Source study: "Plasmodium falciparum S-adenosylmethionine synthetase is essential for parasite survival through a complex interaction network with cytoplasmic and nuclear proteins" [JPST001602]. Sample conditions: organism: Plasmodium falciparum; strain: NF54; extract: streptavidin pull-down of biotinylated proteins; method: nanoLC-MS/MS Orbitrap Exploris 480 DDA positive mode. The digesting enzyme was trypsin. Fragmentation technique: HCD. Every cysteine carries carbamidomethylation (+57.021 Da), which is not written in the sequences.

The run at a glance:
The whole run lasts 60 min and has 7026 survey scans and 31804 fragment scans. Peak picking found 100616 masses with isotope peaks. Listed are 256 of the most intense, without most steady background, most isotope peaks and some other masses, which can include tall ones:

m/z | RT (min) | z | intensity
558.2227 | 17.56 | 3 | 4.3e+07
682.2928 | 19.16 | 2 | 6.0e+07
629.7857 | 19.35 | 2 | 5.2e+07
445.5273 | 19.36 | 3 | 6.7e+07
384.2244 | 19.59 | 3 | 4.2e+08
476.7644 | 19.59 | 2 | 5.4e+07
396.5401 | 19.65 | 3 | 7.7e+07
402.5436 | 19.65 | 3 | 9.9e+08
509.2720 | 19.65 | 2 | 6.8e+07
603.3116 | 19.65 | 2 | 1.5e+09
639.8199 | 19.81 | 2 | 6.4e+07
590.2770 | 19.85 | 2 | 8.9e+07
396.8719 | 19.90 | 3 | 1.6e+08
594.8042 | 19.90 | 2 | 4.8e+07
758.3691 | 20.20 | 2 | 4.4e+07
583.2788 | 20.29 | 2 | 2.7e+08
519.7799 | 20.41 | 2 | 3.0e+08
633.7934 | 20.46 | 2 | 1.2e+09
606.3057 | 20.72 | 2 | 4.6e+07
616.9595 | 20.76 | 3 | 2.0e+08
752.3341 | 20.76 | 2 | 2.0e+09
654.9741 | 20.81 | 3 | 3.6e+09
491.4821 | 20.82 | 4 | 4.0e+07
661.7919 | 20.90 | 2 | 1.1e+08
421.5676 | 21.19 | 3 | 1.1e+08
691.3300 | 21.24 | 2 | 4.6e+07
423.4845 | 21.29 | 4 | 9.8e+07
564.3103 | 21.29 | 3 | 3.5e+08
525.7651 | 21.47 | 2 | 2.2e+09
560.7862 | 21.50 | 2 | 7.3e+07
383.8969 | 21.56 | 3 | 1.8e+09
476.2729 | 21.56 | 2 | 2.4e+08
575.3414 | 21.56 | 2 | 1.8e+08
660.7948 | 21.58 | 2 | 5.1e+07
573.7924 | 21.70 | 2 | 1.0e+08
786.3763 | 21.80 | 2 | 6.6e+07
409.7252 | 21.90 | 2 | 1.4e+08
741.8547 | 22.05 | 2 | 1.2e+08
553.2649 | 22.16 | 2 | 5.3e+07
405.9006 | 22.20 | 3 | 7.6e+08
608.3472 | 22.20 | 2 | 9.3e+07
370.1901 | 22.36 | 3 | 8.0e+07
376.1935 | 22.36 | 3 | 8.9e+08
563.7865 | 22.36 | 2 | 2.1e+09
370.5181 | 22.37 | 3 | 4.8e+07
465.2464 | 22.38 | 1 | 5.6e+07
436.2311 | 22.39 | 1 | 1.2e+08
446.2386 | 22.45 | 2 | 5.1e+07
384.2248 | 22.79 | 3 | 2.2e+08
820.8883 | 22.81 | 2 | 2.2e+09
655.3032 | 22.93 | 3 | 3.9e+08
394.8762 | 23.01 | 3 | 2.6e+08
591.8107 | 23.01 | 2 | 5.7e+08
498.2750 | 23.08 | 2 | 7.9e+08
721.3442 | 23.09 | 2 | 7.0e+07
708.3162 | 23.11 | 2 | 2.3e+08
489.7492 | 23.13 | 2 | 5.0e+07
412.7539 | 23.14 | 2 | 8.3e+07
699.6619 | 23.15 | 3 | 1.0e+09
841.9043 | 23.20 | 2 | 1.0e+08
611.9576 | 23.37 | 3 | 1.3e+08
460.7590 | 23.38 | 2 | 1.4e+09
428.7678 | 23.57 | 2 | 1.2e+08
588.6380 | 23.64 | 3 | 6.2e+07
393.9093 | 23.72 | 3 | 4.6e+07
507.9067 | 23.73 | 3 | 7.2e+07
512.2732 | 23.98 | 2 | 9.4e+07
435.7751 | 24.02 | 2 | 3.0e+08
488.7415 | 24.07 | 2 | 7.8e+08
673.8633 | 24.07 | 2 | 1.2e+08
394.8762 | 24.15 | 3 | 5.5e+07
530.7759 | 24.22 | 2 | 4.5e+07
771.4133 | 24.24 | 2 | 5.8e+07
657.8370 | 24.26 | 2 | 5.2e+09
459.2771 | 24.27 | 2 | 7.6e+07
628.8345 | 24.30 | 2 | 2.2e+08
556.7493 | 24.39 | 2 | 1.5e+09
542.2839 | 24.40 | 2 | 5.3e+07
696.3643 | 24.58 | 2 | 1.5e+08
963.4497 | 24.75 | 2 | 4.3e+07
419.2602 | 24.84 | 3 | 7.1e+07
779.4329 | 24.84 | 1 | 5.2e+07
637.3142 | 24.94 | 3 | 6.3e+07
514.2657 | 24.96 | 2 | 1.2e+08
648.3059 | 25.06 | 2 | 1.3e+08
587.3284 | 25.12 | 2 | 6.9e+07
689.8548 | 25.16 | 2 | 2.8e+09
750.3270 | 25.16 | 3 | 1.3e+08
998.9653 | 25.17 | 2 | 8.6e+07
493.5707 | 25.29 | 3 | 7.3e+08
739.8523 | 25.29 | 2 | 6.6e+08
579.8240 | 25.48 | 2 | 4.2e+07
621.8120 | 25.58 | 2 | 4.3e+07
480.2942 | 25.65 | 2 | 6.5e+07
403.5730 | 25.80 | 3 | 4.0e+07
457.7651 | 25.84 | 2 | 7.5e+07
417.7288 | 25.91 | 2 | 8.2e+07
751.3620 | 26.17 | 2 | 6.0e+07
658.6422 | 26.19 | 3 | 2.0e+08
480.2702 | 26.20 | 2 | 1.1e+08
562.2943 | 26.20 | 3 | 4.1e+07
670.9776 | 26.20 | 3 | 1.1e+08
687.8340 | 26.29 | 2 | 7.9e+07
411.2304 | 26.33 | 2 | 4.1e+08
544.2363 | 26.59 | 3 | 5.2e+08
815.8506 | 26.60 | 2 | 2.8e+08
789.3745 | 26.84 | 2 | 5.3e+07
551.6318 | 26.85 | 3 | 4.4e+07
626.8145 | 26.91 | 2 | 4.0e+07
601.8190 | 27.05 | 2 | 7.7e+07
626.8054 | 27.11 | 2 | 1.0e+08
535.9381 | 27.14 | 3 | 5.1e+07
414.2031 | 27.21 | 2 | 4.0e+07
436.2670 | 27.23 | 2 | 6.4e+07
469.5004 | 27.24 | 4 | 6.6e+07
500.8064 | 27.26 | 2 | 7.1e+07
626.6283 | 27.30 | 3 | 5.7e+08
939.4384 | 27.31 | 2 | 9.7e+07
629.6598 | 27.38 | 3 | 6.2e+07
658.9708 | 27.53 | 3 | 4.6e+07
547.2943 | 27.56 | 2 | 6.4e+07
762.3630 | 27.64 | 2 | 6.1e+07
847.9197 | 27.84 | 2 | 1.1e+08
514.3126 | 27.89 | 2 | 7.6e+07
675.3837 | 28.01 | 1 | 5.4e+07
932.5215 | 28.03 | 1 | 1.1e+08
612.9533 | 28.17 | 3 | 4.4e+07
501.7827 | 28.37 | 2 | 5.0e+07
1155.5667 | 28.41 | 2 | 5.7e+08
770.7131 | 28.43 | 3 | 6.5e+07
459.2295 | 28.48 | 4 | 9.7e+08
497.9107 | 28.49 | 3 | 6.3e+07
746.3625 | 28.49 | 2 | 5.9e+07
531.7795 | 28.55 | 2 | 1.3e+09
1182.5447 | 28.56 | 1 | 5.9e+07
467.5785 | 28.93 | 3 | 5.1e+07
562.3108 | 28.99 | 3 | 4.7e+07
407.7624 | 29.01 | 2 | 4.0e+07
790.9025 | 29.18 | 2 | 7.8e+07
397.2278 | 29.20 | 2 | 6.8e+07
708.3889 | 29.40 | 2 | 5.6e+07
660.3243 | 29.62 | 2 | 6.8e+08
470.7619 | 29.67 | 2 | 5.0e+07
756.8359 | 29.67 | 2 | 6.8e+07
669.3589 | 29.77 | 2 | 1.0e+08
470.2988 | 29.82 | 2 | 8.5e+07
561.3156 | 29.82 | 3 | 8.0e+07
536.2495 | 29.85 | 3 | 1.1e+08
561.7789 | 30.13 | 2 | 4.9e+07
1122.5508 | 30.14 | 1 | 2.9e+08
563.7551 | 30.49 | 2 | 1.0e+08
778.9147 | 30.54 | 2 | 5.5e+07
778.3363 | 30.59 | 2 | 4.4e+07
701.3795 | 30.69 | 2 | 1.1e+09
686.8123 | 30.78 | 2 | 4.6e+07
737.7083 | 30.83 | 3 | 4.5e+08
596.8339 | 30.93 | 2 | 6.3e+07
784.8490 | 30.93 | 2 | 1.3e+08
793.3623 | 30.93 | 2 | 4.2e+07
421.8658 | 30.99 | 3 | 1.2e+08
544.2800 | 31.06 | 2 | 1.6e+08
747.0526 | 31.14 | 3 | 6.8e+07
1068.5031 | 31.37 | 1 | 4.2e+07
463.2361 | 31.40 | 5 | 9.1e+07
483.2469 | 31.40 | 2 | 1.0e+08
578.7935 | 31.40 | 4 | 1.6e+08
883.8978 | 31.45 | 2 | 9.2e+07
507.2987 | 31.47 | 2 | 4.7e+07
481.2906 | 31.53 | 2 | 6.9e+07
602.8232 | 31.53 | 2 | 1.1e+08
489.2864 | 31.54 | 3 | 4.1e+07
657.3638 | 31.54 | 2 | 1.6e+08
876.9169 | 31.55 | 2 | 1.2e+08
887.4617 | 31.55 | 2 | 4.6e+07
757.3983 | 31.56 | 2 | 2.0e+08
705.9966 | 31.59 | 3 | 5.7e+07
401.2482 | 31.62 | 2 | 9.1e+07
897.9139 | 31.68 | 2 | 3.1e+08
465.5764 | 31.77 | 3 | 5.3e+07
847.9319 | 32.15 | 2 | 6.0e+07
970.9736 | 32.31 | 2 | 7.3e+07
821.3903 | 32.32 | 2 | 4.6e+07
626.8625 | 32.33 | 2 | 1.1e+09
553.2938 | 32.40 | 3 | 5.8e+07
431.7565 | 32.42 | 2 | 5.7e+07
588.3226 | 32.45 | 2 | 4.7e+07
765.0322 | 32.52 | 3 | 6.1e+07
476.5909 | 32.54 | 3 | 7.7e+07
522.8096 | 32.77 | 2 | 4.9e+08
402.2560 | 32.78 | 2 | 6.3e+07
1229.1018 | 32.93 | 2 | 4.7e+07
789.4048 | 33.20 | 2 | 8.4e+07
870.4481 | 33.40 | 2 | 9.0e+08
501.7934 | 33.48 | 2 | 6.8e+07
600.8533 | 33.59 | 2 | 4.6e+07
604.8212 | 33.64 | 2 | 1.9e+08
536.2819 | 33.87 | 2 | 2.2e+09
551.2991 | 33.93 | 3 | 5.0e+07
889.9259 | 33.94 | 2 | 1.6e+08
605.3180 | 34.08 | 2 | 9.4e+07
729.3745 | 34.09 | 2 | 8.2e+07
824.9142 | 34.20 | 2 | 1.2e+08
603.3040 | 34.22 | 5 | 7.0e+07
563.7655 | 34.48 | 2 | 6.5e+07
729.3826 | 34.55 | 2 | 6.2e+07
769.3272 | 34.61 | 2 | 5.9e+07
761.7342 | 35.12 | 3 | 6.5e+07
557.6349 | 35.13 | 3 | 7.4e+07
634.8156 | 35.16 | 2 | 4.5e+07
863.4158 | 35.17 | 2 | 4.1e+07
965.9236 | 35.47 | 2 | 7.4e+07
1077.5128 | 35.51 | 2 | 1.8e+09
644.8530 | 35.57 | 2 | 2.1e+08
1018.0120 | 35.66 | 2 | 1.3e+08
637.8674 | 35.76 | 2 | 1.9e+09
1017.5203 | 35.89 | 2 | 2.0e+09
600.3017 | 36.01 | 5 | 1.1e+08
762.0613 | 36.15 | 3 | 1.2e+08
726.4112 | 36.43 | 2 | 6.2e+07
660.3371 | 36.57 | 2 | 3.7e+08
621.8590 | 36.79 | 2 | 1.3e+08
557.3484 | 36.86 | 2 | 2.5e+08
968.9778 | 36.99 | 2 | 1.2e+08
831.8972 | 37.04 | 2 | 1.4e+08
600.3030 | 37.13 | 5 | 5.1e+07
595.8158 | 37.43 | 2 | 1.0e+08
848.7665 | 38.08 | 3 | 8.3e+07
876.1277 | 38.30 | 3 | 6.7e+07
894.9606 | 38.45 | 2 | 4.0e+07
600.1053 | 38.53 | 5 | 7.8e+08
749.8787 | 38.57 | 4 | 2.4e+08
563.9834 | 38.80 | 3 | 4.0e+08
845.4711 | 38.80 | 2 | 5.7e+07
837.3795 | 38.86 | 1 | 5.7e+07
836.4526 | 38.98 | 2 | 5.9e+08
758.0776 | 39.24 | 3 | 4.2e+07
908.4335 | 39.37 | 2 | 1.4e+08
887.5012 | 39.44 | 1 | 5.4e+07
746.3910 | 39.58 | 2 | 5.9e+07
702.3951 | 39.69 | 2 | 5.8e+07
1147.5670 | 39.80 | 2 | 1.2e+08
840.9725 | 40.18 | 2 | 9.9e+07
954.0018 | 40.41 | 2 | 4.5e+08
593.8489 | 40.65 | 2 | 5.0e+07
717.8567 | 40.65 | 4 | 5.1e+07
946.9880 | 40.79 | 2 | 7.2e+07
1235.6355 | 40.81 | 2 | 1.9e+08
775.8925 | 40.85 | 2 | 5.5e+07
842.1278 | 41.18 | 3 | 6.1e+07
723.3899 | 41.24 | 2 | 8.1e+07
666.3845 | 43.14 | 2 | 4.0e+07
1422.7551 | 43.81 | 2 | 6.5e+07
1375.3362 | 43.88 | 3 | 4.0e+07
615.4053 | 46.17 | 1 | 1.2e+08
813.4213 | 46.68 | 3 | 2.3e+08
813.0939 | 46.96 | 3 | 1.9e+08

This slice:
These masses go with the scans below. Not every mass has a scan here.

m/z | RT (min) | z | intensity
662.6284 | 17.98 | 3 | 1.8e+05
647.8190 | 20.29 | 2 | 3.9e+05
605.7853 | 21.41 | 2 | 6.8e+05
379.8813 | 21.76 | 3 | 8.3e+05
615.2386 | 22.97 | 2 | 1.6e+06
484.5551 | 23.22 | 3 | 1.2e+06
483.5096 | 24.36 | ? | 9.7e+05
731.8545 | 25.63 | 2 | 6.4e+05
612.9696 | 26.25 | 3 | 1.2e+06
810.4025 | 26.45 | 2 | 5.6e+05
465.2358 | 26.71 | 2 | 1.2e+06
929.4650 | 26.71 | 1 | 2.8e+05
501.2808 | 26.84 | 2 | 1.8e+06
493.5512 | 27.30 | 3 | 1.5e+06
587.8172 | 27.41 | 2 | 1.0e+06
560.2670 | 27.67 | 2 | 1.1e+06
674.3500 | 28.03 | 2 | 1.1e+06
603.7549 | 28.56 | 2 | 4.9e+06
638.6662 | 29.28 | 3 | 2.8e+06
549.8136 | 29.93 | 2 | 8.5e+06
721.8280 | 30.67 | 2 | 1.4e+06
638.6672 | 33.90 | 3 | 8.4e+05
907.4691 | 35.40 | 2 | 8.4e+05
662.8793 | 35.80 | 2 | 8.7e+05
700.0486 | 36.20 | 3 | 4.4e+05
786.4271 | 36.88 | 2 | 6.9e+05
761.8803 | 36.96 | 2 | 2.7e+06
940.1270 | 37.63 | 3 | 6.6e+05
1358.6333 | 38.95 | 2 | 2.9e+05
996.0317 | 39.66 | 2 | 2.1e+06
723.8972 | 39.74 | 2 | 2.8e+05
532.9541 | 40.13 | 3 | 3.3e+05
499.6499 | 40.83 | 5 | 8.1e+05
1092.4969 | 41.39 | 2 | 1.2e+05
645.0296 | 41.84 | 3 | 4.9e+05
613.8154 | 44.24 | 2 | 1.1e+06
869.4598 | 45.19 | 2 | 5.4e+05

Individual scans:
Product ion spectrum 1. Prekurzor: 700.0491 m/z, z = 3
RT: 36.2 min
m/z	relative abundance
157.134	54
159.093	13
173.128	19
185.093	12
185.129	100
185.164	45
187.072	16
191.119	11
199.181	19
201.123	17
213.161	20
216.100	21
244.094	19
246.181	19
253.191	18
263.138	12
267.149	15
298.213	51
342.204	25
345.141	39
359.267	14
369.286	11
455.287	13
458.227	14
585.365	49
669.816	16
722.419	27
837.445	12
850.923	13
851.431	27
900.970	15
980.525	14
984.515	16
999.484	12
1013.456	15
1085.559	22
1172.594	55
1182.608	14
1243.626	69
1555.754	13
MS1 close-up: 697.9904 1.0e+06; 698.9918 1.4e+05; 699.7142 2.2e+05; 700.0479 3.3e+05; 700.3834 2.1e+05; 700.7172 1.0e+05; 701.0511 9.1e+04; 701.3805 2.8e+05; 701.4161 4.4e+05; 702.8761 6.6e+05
Peak annotations: -
Possible peptides: no confident match

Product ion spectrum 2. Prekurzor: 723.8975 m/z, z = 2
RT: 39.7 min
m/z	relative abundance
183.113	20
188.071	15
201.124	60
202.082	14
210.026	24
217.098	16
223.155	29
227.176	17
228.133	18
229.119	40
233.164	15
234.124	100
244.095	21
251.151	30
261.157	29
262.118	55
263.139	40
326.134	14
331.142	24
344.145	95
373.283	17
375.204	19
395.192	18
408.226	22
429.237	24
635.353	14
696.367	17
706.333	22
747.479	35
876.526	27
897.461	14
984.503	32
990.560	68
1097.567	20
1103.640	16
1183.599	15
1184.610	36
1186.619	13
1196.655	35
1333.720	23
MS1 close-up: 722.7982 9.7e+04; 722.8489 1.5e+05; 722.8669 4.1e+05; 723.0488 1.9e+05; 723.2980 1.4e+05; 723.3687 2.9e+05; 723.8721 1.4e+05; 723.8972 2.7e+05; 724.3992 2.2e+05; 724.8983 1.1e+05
Peak annotations:
y3: 373.283
y6: 747.479
y7: 876.526
y8: 990.560
y9: 1103.640
y11: 1333.720
b2: 229.119
b3: 344.145
b3-H2O: 326.134
a2: 201.124
FNL internal: 375.204
Possible peptides:
#1 LDDINEFNLLLK (prob. 99%)

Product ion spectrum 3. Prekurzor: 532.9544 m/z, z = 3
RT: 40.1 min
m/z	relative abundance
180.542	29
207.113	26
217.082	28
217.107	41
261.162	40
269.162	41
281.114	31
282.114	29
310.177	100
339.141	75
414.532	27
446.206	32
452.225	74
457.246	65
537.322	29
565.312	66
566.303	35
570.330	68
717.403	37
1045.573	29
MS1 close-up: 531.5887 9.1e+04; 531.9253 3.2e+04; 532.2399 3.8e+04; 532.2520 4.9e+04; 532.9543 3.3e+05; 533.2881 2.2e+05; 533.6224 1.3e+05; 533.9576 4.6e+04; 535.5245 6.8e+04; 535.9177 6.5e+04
Peak annotations:
y2: 310.177
y3: 457.246
y4: 570.330
y5: 717.403
b3: 339.141
b4: 452.225
b5: 565.312
FL internal: 261.162
Possible peptides:
#1 SNHLLLDSFLFYK (prob. 99%)

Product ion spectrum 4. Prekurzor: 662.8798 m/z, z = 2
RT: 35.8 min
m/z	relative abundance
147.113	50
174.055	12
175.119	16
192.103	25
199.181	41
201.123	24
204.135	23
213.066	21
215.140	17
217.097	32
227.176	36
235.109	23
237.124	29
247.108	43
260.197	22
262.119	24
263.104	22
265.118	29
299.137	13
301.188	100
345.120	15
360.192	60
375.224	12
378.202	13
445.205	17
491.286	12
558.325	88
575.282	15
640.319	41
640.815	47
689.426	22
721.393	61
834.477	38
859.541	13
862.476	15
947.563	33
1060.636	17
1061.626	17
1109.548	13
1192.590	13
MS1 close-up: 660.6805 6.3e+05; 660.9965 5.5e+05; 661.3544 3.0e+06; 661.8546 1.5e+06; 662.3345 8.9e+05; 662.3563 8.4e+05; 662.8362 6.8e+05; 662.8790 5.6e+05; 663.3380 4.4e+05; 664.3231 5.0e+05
Peak annotations:
y1: 147.113
y2: 260.197
y5: 558.325
y6: 721.393
y7: 834.477
y8: 947.563
y9: 1060.636
b2: 265.118
b3: 378.202
b4: 491.286
b2-H2O: 247.108
b3-H2O: 360.192
a2: 237.124
LL-CO internal: 199.181
TL internal: 215.140
LL internal: 227.176
PSN internal: 299.137
Possible peptides:
#1 YTLLLYPSNLK (prob. 99%)

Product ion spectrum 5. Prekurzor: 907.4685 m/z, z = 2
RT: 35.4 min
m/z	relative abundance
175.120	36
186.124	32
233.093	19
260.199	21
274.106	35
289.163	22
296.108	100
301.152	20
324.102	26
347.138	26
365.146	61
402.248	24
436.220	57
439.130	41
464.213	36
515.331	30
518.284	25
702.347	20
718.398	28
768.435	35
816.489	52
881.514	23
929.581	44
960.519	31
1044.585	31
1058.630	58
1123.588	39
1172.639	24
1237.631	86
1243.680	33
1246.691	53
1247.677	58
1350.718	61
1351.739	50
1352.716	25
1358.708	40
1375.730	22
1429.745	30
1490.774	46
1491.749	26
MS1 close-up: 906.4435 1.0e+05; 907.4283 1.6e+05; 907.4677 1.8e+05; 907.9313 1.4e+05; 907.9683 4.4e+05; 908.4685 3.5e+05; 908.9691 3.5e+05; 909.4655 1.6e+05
Peak annotations:
y2: 260.199
y4: 518.284
y6: 718.398
y8: 960.519
y9: 1123.588
y10: 1237.631
y11: 1350.718
b3: 365.146
b4: 464.213
b2-H2O: 233.093
b3-H2O: 347.138
a4: 436.220
SNV internal: 301.152
Possible peptides:
#1 YSNVINYELSIEEIK (prob. 99%)

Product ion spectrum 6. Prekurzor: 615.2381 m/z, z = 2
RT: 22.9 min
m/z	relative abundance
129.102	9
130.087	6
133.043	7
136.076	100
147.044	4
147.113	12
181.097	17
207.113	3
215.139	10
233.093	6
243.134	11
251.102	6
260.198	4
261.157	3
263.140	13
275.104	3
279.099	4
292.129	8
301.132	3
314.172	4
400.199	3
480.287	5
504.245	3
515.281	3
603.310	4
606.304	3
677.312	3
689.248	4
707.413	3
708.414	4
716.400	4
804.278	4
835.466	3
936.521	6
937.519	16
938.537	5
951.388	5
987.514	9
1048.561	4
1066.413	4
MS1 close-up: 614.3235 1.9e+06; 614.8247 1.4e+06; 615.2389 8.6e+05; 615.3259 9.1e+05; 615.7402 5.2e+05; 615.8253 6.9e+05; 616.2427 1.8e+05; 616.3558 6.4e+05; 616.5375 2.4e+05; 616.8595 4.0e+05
Peak annotations:
y2: 263.140
y3: 400.199
y5: 677.312
y7: 951.388
y8: 1066.413
b2: 279.099
a2: 251.102
YH internal: 301.132
C(cam) immonium: 133.043
Y immonium: 136.076
Possible peptides:
#1 YDCNNYHPF (prob. 80%)
#2 something else (prob. 20%)

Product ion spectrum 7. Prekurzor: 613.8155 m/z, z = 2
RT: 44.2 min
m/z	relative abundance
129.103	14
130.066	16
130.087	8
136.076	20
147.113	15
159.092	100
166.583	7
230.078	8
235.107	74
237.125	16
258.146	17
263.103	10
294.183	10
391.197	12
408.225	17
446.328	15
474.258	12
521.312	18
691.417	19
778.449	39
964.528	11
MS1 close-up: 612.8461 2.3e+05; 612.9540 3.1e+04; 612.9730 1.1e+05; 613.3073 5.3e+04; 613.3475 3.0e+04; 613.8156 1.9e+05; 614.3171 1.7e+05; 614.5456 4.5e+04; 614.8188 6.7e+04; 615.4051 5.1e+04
Peak annotations:
y1: 147.113
y2: 294.183
y3: 408.225
y4: 521.312
y6: 691.417
y7: 778.449
y8: 964.528
b2: 263.103
y1-H2O: 129.103
y1-NH3: 130.087
y3-NH3: 391.197
y8-NH3^2: 474.258
a2: 235.107
SGI internal: 258.146
W immonium: 159.092
Possible peptides:
#1 DFWSGILNFK (prob. 99%)

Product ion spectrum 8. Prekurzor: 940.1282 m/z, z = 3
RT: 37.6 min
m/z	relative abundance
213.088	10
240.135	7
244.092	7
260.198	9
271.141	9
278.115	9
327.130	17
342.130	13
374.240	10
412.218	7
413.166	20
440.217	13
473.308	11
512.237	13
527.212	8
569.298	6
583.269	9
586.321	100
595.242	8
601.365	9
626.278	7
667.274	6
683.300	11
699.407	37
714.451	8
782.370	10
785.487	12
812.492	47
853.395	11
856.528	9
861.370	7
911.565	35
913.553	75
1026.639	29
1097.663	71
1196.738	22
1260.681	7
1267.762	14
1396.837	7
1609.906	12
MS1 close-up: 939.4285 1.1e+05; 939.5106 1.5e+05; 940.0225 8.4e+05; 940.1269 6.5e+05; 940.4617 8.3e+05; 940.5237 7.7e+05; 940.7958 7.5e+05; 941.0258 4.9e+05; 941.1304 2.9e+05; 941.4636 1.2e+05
Peak annotations:
y2: 260.198
y3: 374.240
y5: 586.321
y6: 699.407
y7: 812.492
y8: 911.565
b15^2: 861.370
y5-NH3: 569.298
b2-H2O: 240.135
PDN internal: 327.130
LPDN internal: 440.217
Possible peptides:
#1 EKNENSIGNAEEENYWVLLPDNLK (prob. 90%)

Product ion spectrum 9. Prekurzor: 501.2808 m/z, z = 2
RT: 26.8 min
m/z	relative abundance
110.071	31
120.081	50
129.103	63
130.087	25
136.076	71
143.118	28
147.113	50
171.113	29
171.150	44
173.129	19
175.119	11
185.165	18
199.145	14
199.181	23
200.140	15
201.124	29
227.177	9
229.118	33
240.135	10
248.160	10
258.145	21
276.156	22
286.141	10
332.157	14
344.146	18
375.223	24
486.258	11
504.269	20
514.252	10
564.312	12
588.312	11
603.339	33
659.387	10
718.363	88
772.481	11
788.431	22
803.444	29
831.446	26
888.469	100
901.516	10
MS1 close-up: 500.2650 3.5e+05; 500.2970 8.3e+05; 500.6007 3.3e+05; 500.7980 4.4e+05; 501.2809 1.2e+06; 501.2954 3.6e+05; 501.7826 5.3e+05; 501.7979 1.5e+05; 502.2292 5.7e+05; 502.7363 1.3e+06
Peak annotations:
y1: 147.113
y2: 276.156
y3: 375.223
y4: 504.269
y5: 603.339
y6: 718.363
y7: 831.446
y8: 888.469
b2: 171.113
y1-H2O: 129.103
y1-NH3: 130.087
y2-H2O: 258.145
y4-H2O: 486.258
a2: 143.118
ID-CO internal: 201.124
ID internal: 229.118
GID internal: 286.141
DVE internal: 344.146
Possible peptides:
#1 LGIDVEVEK (prob. 99%)

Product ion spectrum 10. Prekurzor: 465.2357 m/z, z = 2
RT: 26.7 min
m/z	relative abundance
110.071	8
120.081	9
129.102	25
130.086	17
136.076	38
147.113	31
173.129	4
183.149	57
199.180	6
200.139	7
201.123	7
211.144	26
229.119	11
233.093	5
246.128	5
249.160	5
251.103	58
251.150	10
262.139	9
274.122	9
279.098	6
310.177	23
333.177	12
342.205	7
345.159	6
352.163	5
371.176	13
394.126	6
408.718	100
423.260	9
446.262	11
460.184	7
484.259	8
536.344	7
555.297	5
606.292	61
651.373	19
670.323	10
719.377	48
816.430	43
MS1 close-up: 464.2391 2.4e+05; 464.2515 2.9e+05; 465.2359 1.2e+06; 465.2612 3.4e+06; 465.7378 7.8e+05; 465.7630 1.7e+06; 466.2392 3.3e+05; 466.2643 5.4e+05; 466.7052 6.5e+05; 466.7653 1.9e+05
Peak annotations:
y1: 147.113
y2: 310.177
y3: 423.260
y4: 536.344
y5: 651.373
b2: 279.098
b3: 394.126
y1-H2O: 129.102
y1-NH3: 130.086
a2: 251.103
DIL internal: 342.205
Y immonium: 136.076
Possible peptides:
#1 DYDILYK (prob. 98%)

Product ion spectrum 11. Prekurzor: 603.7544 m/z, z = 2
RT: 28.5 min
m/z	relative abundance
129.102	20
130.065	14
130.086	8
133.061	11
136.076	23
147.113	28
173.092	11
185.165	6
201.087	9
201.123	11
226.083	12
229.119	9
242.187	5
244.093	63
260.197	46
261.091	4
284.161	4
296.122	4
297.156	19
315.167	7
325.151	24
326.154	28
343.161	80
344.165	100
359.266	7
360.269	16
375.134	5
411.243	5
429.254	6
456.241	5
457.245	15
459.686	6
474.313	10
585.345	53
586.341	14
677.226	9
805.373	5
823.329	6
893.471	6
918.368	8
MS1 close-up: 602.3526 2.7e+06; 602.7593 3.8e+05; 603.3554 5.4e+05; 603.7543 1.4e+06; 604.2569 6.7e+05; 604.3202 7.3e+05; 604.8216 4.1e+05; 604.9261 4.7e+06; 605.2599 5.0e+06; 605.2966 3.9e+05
Peak annotations: -
Possible peptides: unknown

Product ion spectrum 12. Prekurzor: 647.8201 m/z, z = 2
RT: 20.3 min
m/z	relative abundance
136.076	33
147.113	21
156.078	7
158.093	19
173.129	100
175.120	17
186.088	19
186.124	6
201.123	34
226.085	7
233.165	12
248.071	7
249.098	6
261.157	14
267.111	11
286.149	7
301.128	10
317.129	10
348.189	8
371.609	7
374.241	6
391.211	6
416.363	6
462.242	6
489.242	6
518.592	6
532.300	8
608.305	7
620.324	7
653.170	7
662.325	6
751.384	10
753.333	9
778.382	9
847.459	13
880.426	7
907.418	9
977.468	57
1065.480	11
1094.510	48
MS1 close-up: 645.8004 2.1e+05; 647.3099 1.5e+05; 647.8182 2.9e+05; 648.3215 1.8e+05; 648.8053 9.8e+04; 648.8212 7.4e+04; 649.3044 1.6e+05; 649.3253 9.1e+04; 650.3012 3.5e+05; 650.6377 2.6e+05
Peak annotations:
y1: 147.113
y2: 261.157
y3: 348.189
y5: 532.300
y8: 847.459
y10: 1094.510
b2: 201.123
a2: 173.129
SC internal: 248.071
Possible peptides:
#1 TVSCSDIIASNK (prob. 99%)

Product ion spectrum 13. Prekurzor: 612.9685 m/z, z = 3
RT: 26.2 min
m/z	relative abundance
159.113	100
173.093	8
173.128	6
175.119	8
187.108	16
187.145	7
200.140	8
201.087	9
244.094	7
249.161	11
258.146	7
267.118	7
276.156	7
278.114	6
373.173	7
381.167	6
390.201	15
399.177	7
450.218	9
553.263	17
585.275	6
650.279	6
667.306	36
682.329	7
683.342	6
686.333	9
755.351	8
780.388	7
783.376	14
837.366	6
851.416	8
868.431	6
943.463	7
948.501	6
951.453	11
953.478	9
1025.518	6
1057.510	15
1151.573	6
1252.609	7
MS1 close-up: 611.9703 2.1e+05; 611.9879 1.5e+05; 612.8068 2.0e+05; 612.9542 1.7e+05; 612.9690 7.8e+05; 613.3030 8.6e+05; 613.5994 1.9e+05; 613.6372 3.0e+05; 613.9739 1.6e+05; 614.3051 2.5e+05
Peak annotations:
y2: 276.156
y3: 390.201
y4: 553.263
y5: 667.306
y6: 780.388
y8: 951.453
y10: 1151.573
y11: 1252.609
b2: 187.108
b5: 585.275
b6: 686.333
b9: 943.463
b10: 1057.510
y2-H2O: 258.146
y3-NH3: 373.173
y5-NH3: 650.279
b7-H2O: 755.351
b8-H2O: 868.431
a2: 159.113
NE internal: 244.094
NY internal: 278.114
NFH internal: 399.177
Possible peptides:
#1 SVNFHTSLGNINYNEK (prob. 99%)

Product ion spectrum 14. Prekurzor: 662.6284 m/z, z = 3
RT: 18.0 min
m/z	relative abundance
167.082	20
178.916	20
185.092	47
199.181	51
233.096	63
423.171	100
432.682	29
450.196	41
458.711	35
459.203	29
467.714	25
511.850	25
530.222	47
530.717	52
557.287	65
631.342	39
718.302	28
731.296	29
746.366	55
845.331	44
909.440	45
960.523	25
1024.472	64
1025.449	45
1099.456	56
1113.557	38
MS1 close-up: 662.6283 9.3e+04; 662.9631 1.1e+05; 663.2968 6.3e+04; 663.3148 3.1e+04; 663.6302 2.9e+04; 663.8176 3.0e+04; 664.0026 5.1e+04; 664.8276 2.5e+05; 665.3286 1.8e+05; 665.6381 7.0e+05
Peak annotations:
y5: 631.342
y6: 746.366
y7: 909.440
y8: 1024.472
b6-H2O: 731.296
b7-H2O: 845.331
b7-H2O^2: 423.171
b9-H2O^2: 530.222
b9-NH3^2: 530.717
a2: 233.096
Possible peptides:
#1 EMVHHDNVDYDNEQLK (prob. 90%)

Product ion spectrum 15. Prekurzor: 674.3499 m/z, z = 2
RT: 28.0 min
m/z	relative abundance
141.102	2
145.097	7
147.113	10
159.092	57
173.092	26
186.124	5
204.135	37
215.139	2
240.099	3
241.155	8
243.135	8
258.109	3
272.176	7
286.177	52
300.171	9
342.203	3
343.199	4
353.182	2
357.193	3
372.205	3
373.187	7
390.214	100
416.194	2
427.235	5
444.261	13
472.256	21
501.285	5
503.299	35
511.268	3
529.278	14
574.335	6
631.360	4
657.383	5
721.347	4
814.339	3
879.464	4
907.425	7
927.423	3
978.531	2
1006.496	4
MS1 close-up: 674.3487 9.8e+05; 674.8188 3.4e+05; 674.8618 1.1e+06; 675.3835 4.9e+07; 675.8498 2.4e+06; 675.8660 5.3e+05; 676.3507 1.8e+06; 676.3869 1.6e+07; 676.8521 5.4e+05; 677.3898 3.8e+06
Peak annotations:
y6: 721.347
y7: 907.425
y8: 1006.496
b2: 243.135
b3: 342.203
a2: 215.139
W immonium: 159.092
Possible peptides:
#1 LEVVWSTTEQR (prob. 90%)

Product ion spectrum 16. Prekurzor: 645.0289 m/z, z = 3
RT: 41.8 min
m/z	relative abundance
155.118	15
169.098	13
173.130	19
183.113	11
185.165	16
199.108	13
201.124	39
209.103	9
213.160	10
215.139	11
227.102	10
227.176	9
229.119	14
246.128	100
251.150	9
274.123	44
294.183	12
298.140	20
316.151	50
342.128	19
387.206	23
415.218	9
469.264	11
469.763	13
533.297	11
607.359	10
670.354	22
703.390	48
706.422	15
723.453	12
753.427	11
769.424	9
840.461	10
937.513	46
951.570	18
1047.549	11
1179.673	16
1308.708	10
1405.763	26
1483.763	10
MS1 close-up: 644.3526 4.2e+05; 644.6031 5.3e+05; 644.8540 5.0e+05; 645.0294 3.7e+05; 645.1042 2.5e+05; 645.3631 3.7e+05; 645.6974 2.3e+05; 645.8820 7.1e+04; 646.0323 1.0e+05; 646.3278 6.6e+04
Peak annotations:
y6: 723.453
y8: 951.570
y10: 1179.673
y11: 1308.708
y12: 1405.763
y12^2: 703.390
b2: 201.124
b3: 316.151
y6-NH3: 706.422
b2-H2O: 183.113
b3-H2O: 298.140
a2: 173.130
PED internal: 342.128
SDIV internal: 415.218
Possible peptides:
#1 LSDIVPEDIDILNHLVK (prob. 90%)

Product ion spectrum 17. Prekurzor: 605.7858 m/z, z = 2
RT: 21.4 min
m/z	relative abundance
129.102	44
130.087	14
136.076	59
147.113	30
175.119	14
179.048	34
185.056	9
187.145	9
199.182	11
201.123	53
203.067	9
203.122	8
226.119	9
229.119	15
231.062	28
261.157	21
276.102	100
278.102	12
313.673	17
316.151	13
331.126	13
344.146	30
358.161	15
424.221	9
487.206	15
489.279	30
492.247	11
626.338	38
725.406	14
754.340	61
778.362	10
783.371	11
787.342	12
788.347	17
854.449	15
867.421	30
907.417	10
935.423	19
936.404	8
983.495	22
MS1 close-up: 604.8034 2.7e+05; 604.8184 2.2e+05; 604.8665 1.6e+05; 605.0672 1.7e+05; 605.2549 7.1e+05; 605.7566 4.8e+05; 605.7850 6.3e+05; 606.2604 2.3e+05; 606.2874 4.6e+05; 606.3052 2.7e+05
Peak annotations:
y1: 147.113
y2: 261.157
y3: 424.221
y7: 754.340
y8: 867.421
b2: 231.062
b3: 344.146
b8: 787.342
y1-H2O: 129.102
y1-NH3: 130.087
a2: 203.067
a3: 316.151
GSDA internal: 331.126
Y immonium: 136.076
Possible peptides:
#1 DDIIGSDAYNK (prob. 99%)

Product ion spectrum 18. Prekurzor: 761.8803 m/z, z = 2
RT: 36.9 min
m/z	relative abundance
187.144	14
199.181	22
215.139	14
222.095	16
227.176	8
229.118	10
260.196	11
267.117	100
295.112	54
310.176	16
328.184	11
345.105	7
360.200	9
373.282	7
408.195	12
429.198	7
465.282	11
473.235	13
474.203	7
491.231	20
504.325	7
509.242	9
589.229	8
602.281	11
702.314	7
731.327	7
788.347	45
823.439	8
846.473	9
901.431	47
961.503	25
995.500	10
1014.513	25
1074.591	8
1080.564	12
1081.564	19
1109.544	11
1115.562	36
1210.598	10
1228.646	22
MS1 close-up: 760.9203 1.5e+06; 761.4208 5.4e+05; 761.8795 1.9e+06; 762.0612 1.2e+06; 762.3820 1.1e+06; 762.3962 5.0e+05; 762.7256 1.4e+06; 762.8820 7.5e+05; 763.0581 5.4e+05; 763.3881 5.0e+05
Peak annotations:
y2: 310.176
y3: 473.235
y4: 602.281
y5: 731.327
y6: 788.347
y7: 901.431
y8: 1014.513
y9: 1115.562
y10: 1228.646
b2: 295.112
b3: 408.195
b4: 509.242
b4-H2O: 491.231
a2: 267.117
LT-CO internal: 187.144
IL-CO internal: 199.181
LT internal: 215.139
IL internal: 227.176
LGEE internal: 429.198
Possible peptides:
#1 MYLTILGEEYYK (prob. 99%)

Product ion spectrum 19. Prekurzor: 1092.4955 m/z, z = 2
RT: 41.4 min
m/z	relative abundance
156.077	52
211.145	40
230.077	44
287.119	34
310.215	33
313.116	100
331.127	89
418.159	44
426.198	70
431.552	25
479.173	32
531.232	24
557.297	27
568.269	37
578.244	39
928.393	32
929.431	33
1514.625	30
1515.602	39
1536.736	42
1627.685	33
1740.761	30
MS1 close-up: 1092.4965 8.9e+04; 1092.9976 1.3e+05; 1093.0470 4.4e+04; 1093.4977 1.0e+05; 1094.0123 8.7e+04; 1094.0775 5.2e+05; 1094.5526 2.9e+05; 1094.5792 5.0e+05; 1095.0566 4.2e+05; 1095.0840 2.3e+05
Peak annotations:
y1: 156.077
y2: 287.119
y3: 418.159
y4: 531.232
y7: 928.393
y12: 1514.625
y13: 1627.685
y14: 1740.761
b2: 230.077
b3: 331.127
b5: 557.297
b3-H2O: 313.116
b4-H2O: 426.198
Possible peptides:
#1 DNTLLLNENNDYFSIMMH (prob. 99%)

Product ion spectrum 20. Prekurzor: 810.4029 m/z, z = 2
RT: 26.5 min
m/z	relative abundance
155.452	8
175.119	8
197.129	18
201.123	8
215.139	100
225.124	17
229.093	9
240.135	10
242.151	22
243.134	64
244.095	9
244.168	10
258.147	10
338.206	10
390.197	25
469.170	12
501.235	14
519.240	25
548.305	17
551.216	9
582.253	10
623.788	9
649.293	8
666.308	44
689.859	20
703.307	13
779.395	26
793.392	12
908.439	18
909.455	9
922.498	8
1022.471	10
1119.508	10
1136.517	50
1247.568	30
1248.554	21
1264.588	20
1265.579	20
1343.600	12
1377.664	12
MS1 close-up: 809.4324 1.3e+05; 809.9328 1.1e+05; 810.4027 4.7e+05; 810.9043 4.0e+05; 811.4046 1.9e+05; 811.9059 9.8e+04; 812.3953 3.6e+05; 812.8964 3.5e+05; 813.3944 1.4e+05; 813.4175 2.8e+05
Peak annotations:
y3: 390.197
y4: 519.240
y5: 666.308
y6: 779.395
y7: 908.439
y8: 1022.471
y9: 1136.517
y10: 1264.588
y11: 1377.664
b2: 243.134
y2-H2O: 258.147
y4-H2O: 501.235
y5-NH3: 649.293
y9-NH3: 1119.508
y10-NH3: 1247.568
y10-H2O^2: 623.788
b2-H2O: 225.124
b3-H2O: 338.206
a2: 215.139
NN internal: 229.093
IQ internal: 242.151
NE internal: 244.095
Possible peptides:
#1 EIIQNNEIFENEK (prob. 99%)

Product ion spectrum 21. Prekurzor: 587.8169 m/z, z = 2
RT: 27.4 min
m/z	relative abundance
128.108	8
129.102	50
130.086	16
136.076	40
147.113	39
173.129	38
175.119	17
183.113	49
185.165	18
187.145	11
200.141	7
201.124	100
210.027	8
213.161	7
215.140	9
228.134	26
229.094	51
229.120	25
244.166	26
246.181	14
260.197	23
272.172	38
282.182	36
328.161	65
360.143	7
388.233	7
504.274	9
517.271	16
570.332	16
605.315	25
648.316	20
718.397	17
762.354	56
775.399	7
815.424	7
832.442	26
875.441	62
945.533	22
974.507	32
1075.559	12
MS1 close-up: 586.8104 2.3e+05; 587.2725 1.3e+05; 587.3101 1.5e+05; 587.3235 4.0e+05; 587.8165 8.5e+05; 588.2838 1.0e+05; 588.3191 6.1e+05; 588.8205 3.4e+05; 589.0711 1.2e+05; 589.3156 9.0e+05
Peak annotations:
y1: 175.119
y3: 388.233
y4: 517.271
y5: 648.316
y6: 762.354
y7: 875.441
y8: 974.507
y9: 1075.559
b2: 201.124
b2-H2O: 183.113
b3-H2O: 282.182
a2: 173.129
VL-CO internal: 185.165
LN-CO internal: 200.141
VL internal: 213.161
LN internal: 228.134
EV internal: 229.120
Possible peptides:
#1 VTVLNMEVNR (prob. 99%)

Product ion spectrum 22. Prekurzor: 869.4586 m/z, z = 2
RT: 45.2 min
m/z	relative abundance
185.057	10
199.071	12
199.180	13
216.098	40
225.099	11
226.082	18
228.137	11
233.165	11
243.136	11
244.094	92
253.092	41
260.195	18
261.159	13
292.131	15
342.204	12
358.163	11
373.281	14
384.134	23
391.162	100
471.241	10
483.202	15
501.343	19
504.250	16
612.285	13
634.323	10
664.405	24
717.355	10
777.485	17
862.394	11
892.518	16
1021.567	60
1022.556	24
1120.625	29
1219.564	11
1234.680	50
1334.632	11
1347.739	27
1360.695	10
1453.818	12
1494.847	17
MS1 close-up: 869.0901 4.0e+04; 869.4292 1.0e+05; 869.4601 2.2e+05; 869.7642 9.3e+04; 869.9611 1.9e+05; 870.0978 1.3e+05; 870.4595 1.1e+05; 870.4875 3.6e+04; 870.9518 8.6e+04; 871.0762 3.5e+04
Peak annotations:
y2: 260.195
y3: 373.281
y4: 501.343
y5: 664.405
y6: 777.485
y7: 892.518
y8: 1021.567
y9: 1120.625
y10: 1234.680
y11: 1347.739
y12: 1494.847
b2: 244.094
b3: 391.162
b4: 504.250
b6: 717.355
b2-H2O: 226.082
b10-H2O: 1219.564
a2: 216.098
LN internal: 228.137
FL-CO internal: 233.165
FL internal: 261.159
YQ internal: 292.131
EDI internal: 358.163
Possible peptides:
#1 NEFLNVEDIYQLIK (prob. 99%)

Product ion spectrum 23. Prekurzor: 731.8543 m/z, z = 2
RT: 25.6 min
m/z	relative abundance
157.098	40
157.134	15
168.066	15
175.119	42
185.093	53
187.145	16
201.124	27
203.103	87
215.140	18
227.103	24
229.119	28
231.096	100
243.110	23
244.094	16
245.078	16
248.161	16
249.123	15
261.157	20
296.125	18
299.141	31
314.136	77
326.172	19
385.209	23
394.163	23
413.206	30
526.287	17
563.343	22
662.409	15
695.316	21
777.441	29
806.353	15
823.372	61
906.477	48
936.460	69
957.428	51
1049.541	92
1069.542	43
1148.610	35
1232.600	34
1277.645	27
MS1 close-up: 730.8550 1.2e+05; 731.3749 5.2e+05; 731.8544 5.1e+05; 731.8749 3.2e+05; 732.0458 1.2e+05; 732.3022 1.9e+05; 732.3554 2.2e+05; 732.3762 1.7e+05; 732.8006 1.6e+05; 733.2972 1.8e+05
Peak annotations:
y2: 248.161
y5: 563.343
y6: 662.409
y7: 777.441
y8: 906.477
y9: 1069.542
y10: 1232.600
b2: 231.096
b3: 394.163
a2: 203.103
Possible peptides:
#1 TEYYEDVTTITK (prob. 99%)

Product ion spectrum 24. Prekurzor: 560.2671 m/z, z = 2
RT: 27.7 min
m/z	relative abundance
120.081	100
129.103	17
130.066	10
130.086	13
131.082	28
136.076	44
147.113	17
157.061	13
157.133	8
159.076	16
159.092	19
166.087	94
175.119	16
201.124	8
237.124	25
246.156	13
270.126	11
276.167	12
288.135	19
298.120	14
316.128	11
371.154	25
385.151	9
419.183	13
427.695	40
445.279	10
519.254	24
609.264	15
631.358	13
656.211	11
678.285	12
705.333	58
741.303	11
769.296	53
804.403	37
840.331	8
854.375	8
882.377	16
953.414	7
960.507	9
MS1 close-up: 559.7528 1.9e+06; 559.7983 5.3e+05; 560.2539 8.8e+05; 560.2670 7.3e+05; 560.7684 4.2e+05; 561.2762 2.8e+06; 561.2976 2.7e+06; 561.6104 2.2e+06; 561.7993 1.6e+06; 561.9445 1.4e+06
Peak annotations:
y1: 175.119
y2: 276.167
y4: 519.254
y5: 705.333
y6: 804.403
b2: 316.128
b2-H2O: 298.120
a2: 288.135
W immonium: 159.092
Possible peptides:
#1 EWVWNETR (prob. 99%)

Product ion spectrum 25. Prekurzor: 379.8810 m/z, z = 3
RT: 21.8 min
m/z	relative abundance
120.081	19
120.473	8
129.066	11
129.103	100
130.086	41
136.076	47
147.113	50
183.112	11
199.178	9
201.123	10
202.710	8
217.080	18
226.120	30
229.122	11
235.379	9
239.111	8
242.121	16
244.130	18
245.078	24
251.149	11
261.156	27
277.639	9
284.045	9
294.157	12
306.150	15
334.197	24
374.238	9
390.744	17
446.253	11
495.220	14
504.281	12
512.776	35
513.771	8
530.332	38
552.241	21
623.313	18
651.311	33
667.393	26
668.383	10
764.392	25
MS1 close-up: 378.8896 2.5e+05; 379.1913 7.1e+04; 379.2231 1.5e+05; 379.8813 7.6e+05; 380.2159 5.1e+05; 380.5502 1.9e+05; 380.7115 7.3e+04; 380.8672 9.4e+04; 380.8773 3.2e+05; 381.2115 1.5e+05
Peak annotations:
y1: 147.113
y2: 261.156
y3: 374.238
y5: 530.332
y6: 667.393
y6^2: 334.197
y7^2: 390.744
y9^2: 512.776
b2: 229.122
b7: 764.392
y1-H2O: 129.103
y1-NH3: 130.086
y2-NH3: 244.130
y8-H2O^2: 446.253
a2: 201.123
DE-CO internal: 217.080
DE internal: 245.078
LH internal: 251.149
HGV internal: 294.157
DELH internal: 495.220
Possible peptides:
#1 LDELHGVINK (prob. 99%)

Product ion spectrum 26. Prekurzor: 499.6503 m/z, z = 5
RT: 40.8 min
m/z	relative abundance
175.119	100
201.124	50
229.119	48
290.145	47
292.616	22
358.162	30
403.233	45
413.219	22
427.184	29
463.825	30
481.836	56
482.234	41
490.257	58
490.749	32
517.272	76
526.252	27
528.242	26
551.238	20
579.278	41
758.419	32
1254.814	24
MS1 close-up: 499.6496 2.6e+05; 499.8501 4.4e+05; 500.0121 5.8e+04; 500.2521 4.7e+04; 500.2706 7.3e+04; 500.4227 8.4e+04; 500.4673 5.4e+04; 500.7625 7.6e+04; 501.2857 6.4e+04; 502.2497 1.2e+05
Peak annotations: -
Possible peptides: none found

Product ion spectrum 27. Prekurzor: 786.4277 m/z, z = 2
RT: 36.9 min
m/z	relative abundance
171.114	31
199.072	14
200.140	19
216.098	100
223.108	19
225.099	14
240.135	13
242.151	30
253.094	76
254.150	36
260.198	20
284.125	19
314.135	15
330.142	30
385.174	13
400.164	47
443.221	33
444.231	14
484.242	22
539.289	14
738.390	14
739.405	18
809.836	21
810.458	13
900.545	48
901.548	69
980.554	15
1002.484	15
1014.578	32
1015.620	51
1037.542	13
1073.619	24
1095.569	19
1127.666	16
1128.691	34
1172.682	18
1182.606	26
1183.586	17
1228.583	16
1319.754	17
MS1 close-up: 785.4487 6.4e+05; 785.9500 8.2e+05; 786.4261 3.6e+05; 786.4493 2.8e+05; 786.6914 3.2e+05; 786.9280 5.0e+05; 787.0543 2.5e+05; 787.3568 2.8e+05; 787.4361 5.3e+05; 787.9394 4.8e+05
Peak annotations:
y2: 260.198
y10: 1073.619
y11: 1172.682
y12: 1319.754
b2: 253.094
b3: 400.164
b7-H2O^2: 385.174
a2: 225.099
Possible peptides:
#1 DHFVSSNDLIALIK (prob. 90%)
Likely also present: NTNLLNPTDITIIK [z=2] - b2 216.098, b3 330.142, y8 900.545, y9 1014.578, y10 1127.666

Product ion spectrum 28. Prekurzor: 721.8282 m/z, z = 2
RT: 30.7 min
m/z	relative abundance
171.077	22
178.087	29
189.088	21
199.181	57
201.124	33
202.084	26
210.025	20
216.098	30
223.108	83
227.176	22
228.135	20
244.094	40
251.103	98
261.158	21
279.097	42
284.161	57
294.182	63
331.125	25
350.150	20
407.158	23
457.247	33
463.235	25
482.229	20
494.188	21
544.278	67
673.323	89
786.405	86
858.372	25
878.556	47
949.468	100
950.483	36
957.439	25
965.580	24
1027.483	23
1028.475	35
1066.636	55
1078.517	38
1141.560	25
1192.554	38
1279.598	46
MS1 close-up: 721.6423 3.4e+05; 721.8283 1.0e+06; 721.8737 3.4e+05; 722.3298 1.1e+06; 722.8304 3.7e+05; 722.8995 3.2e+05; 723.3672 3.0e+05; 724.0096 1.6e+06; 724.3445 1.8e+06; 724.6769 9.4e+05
Peak annotations:
y2: 294.182
y3: 457.247
y4: 544.278
y5: 673.323
y6: 786.405
y7: 949.468
y8: 1078.517
y9: 1192.554
y10: 1279.598
b2: 251.103
b4: 494.188
a2: 223.108
SN internal: 202.084
NE-CO internal: 216.098
NE internal: 244.094
SNE internal: 331.125
NEY internal: 407.158
Possible peptides:
#1 YSNEYIESYFK (prob. 99%)

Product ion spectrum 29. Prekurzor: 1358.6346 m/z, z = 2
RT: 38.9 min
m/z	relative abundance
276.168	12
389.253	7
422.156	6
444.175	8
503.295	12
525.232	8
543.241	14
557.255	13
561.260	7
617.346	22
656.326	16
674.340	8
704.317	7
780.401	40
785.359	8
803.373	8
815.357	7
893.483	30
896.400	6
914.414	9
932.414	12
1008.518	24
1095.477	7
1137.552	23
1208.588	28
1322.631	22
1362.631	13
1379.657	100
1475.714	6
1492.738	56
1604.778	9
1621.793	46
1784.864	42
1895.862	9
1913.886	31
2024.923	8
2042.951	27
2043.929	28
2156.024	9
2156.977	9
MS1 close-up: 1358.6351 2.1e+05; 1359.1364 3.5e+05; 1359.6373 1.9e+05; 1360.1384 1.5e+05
Peak annotations:
y2: 276.168
y3: 389.253
y4: 503.295
y5: 617.346
y6: 780.401
y7: 893.483
y8: 1008.518
y9: 1137.552
y10: 1208.588
y11: 1322.631
y12: 1379.657
y13: 1492.738
y14: 1621.793
y15: 1784.864
y16: 1913.886
y17: 2042.951
y18: 2156.024
b6: 561.260
b7: 674.340
b8: 803.373
b9: 932.414
b10: 1095.477
y12-NH3: 1362.631
y13-NH3: 1475.714
y14-NH3: 1604.778
y16-H2O: 1895.862
y17-H2O: 2024.923
b6-H2O: 543.241
b7-H2O: 656.326
b8-H2O: 785.359
b9-H2O: 914.414
EEY internal: 422.156
Possible peptides:
#1 VDTSGTLEEYELGNAEDIYNNLTR (prob. 99%)

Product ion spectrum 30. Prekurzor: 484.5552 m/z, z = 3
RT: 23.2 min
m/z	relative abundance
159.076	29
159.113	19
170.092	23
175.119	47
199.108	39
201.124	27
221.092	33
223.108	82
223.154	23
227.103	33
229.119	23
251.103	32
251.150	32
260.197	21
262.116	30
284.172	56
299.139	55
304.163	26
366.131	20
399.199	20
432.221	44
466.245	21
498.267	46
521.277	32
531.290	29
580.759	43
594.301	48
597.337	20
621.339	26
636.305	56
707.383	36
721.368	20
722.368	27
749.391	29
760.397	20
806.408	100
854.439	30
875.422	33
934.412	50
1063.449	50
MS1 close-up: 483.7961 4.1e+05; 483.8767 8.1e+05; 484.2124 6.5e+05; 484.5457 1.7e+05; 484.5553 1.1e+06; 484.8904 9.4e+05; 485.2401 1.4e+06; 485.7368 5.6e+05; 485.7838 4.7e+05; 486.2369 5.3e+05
Peak annotations:
y2: 284.172
y3: 399.199
y4: 498.267
y5: 597.337
y6: 760.397
y7: 875.422
a2: 299.139
Possible peptides:
#1 YYSYDYVVDHK (prob. 99%)
Likely also present: YGIDTCLK [z=2] - b2 221.092, y2 260.197, y4 521.277, y5 636.305, y6 749.391, y7 806.408

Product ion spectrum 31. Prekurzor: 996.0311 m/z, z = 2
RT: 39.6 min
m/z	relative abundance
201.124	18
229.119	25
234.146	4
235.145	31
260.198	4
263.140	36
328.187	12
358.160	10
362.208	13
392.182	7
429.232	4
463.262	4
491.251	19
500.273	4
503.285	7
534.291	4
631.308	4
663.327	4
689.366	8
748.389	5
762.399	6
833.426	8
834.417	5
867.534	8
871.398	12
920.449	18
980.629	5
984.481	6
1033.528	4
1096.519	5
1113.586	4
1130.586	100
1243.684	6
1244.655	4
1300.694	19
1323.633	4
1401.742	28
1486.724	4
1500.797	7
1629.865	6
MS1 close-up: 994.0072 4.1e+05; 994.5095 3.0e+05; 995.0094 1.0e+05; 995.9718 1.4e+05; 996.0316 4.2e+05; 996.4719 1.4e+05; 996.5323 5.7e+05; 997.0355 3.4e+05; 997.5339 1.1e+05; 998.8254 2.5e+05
Peak annotations:
y2: 260.198
y4: 503.285
y5: 689.366
y7: 833.426
y8: 920.449
y9: 1033.528
y10: 1130.586
y11: 1243.684
y12: 1300.694
y13: 1401.742
y14: 1500.797
y15: 1629.865
b2: 263.140
b3: 362.208
b4: 491.251
b7: 748.389
a2: 235.145
VT internal: 201.124
VE internal: 229.119
VVE internal: 328.187
VEVT internal: 429.232
Possible peptides:
#1 YVVEVTGLPISGSWQDLK (prob. 99%)

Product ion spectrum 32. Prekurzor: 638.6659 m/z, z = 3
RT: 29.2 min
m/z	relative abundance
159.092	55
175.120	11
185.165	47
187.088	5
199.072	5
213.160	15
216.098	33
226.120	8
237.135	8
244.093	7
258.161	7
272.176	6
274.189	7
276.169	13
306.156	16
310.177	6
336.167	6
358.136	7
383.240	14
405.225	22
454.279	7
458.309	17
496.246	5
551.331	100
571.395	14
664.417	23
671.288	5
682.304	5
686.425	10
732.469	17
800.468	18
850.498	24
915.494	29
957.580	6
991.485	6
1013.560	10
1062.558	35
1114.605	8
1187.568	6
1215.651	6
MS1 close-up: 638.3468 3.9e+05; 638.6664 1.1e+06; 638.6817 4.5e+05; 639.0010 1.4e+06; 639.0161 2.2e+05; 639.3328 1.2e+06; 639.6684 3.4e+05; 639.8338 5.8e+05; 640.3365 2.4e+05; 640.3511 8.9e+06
Peak annotations:
y3: 383.240
y4: 454.279
y5: 551.331
y5^2: 276.169
y6: 664.417
y7: 850.498
y8: 1013.560
y9: 1114.605
y10: 1215.651
b2: 213.160
b6-NH3: 682.304
a2: 185.165
EN-CO internal: 216.098
HV internal: 237.135
EN internal: 244.093
PAH internal: 306.156
ENN internal: 358.136
PAHV internal: 405.225
W immonium: 159.092
Possible peptides:
#1 LVENNETTYWIPAHVK (prob. 99%)

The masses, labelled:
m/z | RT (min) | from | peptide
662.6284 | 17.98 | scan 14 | EMVHHDNVDYDNEQLK
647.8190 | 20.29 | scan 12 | TVSCSDIIASNK
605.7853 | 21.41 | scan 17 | DDIIGSDAYNK
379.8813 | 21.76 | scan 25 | LDELHGVINK
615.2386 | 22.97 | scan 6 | YDCNNYHPF (uncertain)
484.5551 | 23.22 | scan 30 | YYSYDYVVDHK
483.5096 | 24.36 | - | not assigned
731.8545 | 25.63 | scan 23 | TEYYEDVTTITK
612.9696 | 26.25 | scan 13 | SVNFHTSLGNINYNEK
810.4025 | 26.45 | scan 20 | EIIQNNEIFENEK
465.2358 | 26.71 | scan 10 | DYDILYK
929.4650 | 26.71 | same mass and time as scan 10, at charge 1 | DYDILYK
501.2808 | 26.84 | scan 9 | LGIDVEVEK
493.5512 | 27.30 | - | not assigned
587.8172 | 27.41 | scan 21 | VTVLNMEVNR
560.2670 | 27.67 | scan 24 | EWVWNETR
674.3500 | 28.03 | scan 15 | LEVVWSTTEQR
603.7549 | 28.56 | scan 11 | not assigned
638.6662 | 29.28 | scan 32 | LVENNETTYWIPAHVK
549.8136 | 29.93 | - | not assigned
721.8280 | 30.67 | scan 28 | YSNEYIESYFK
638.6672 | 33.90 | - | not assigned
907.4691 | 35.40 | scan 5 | YSNVINYELSIEEIK
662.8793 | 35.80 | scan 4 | YTLLLYPSNLK
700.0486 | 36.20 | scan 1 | not assigned
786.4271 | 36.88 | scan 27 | DHFVSSNDLIALIK
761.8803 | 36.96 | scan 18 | MYLTILGEEYYK
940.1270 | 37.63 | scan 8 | EKNENSIGNAEEENYWVLLPDNLK
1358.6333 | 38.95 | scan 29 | VDTSGTLEEYELGNAEDIYNNLTR
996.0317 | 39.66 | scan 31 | YVVEVTGLPISGSWQDLK
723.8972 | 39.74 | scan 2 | LDDINEFNLLLK
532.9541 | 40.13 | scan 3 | SNHLLLDSFLFYK
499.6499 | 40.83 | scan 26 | not assigned
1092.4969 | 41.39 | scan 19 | DNTLLLNENNDYFSIMMH
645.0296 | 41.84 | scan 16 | LSDIVPEDIDILNHLVK
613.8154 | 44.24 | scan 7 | DFWSGILNFK
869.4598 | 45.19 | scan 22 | NEFLNVEDIYQLIK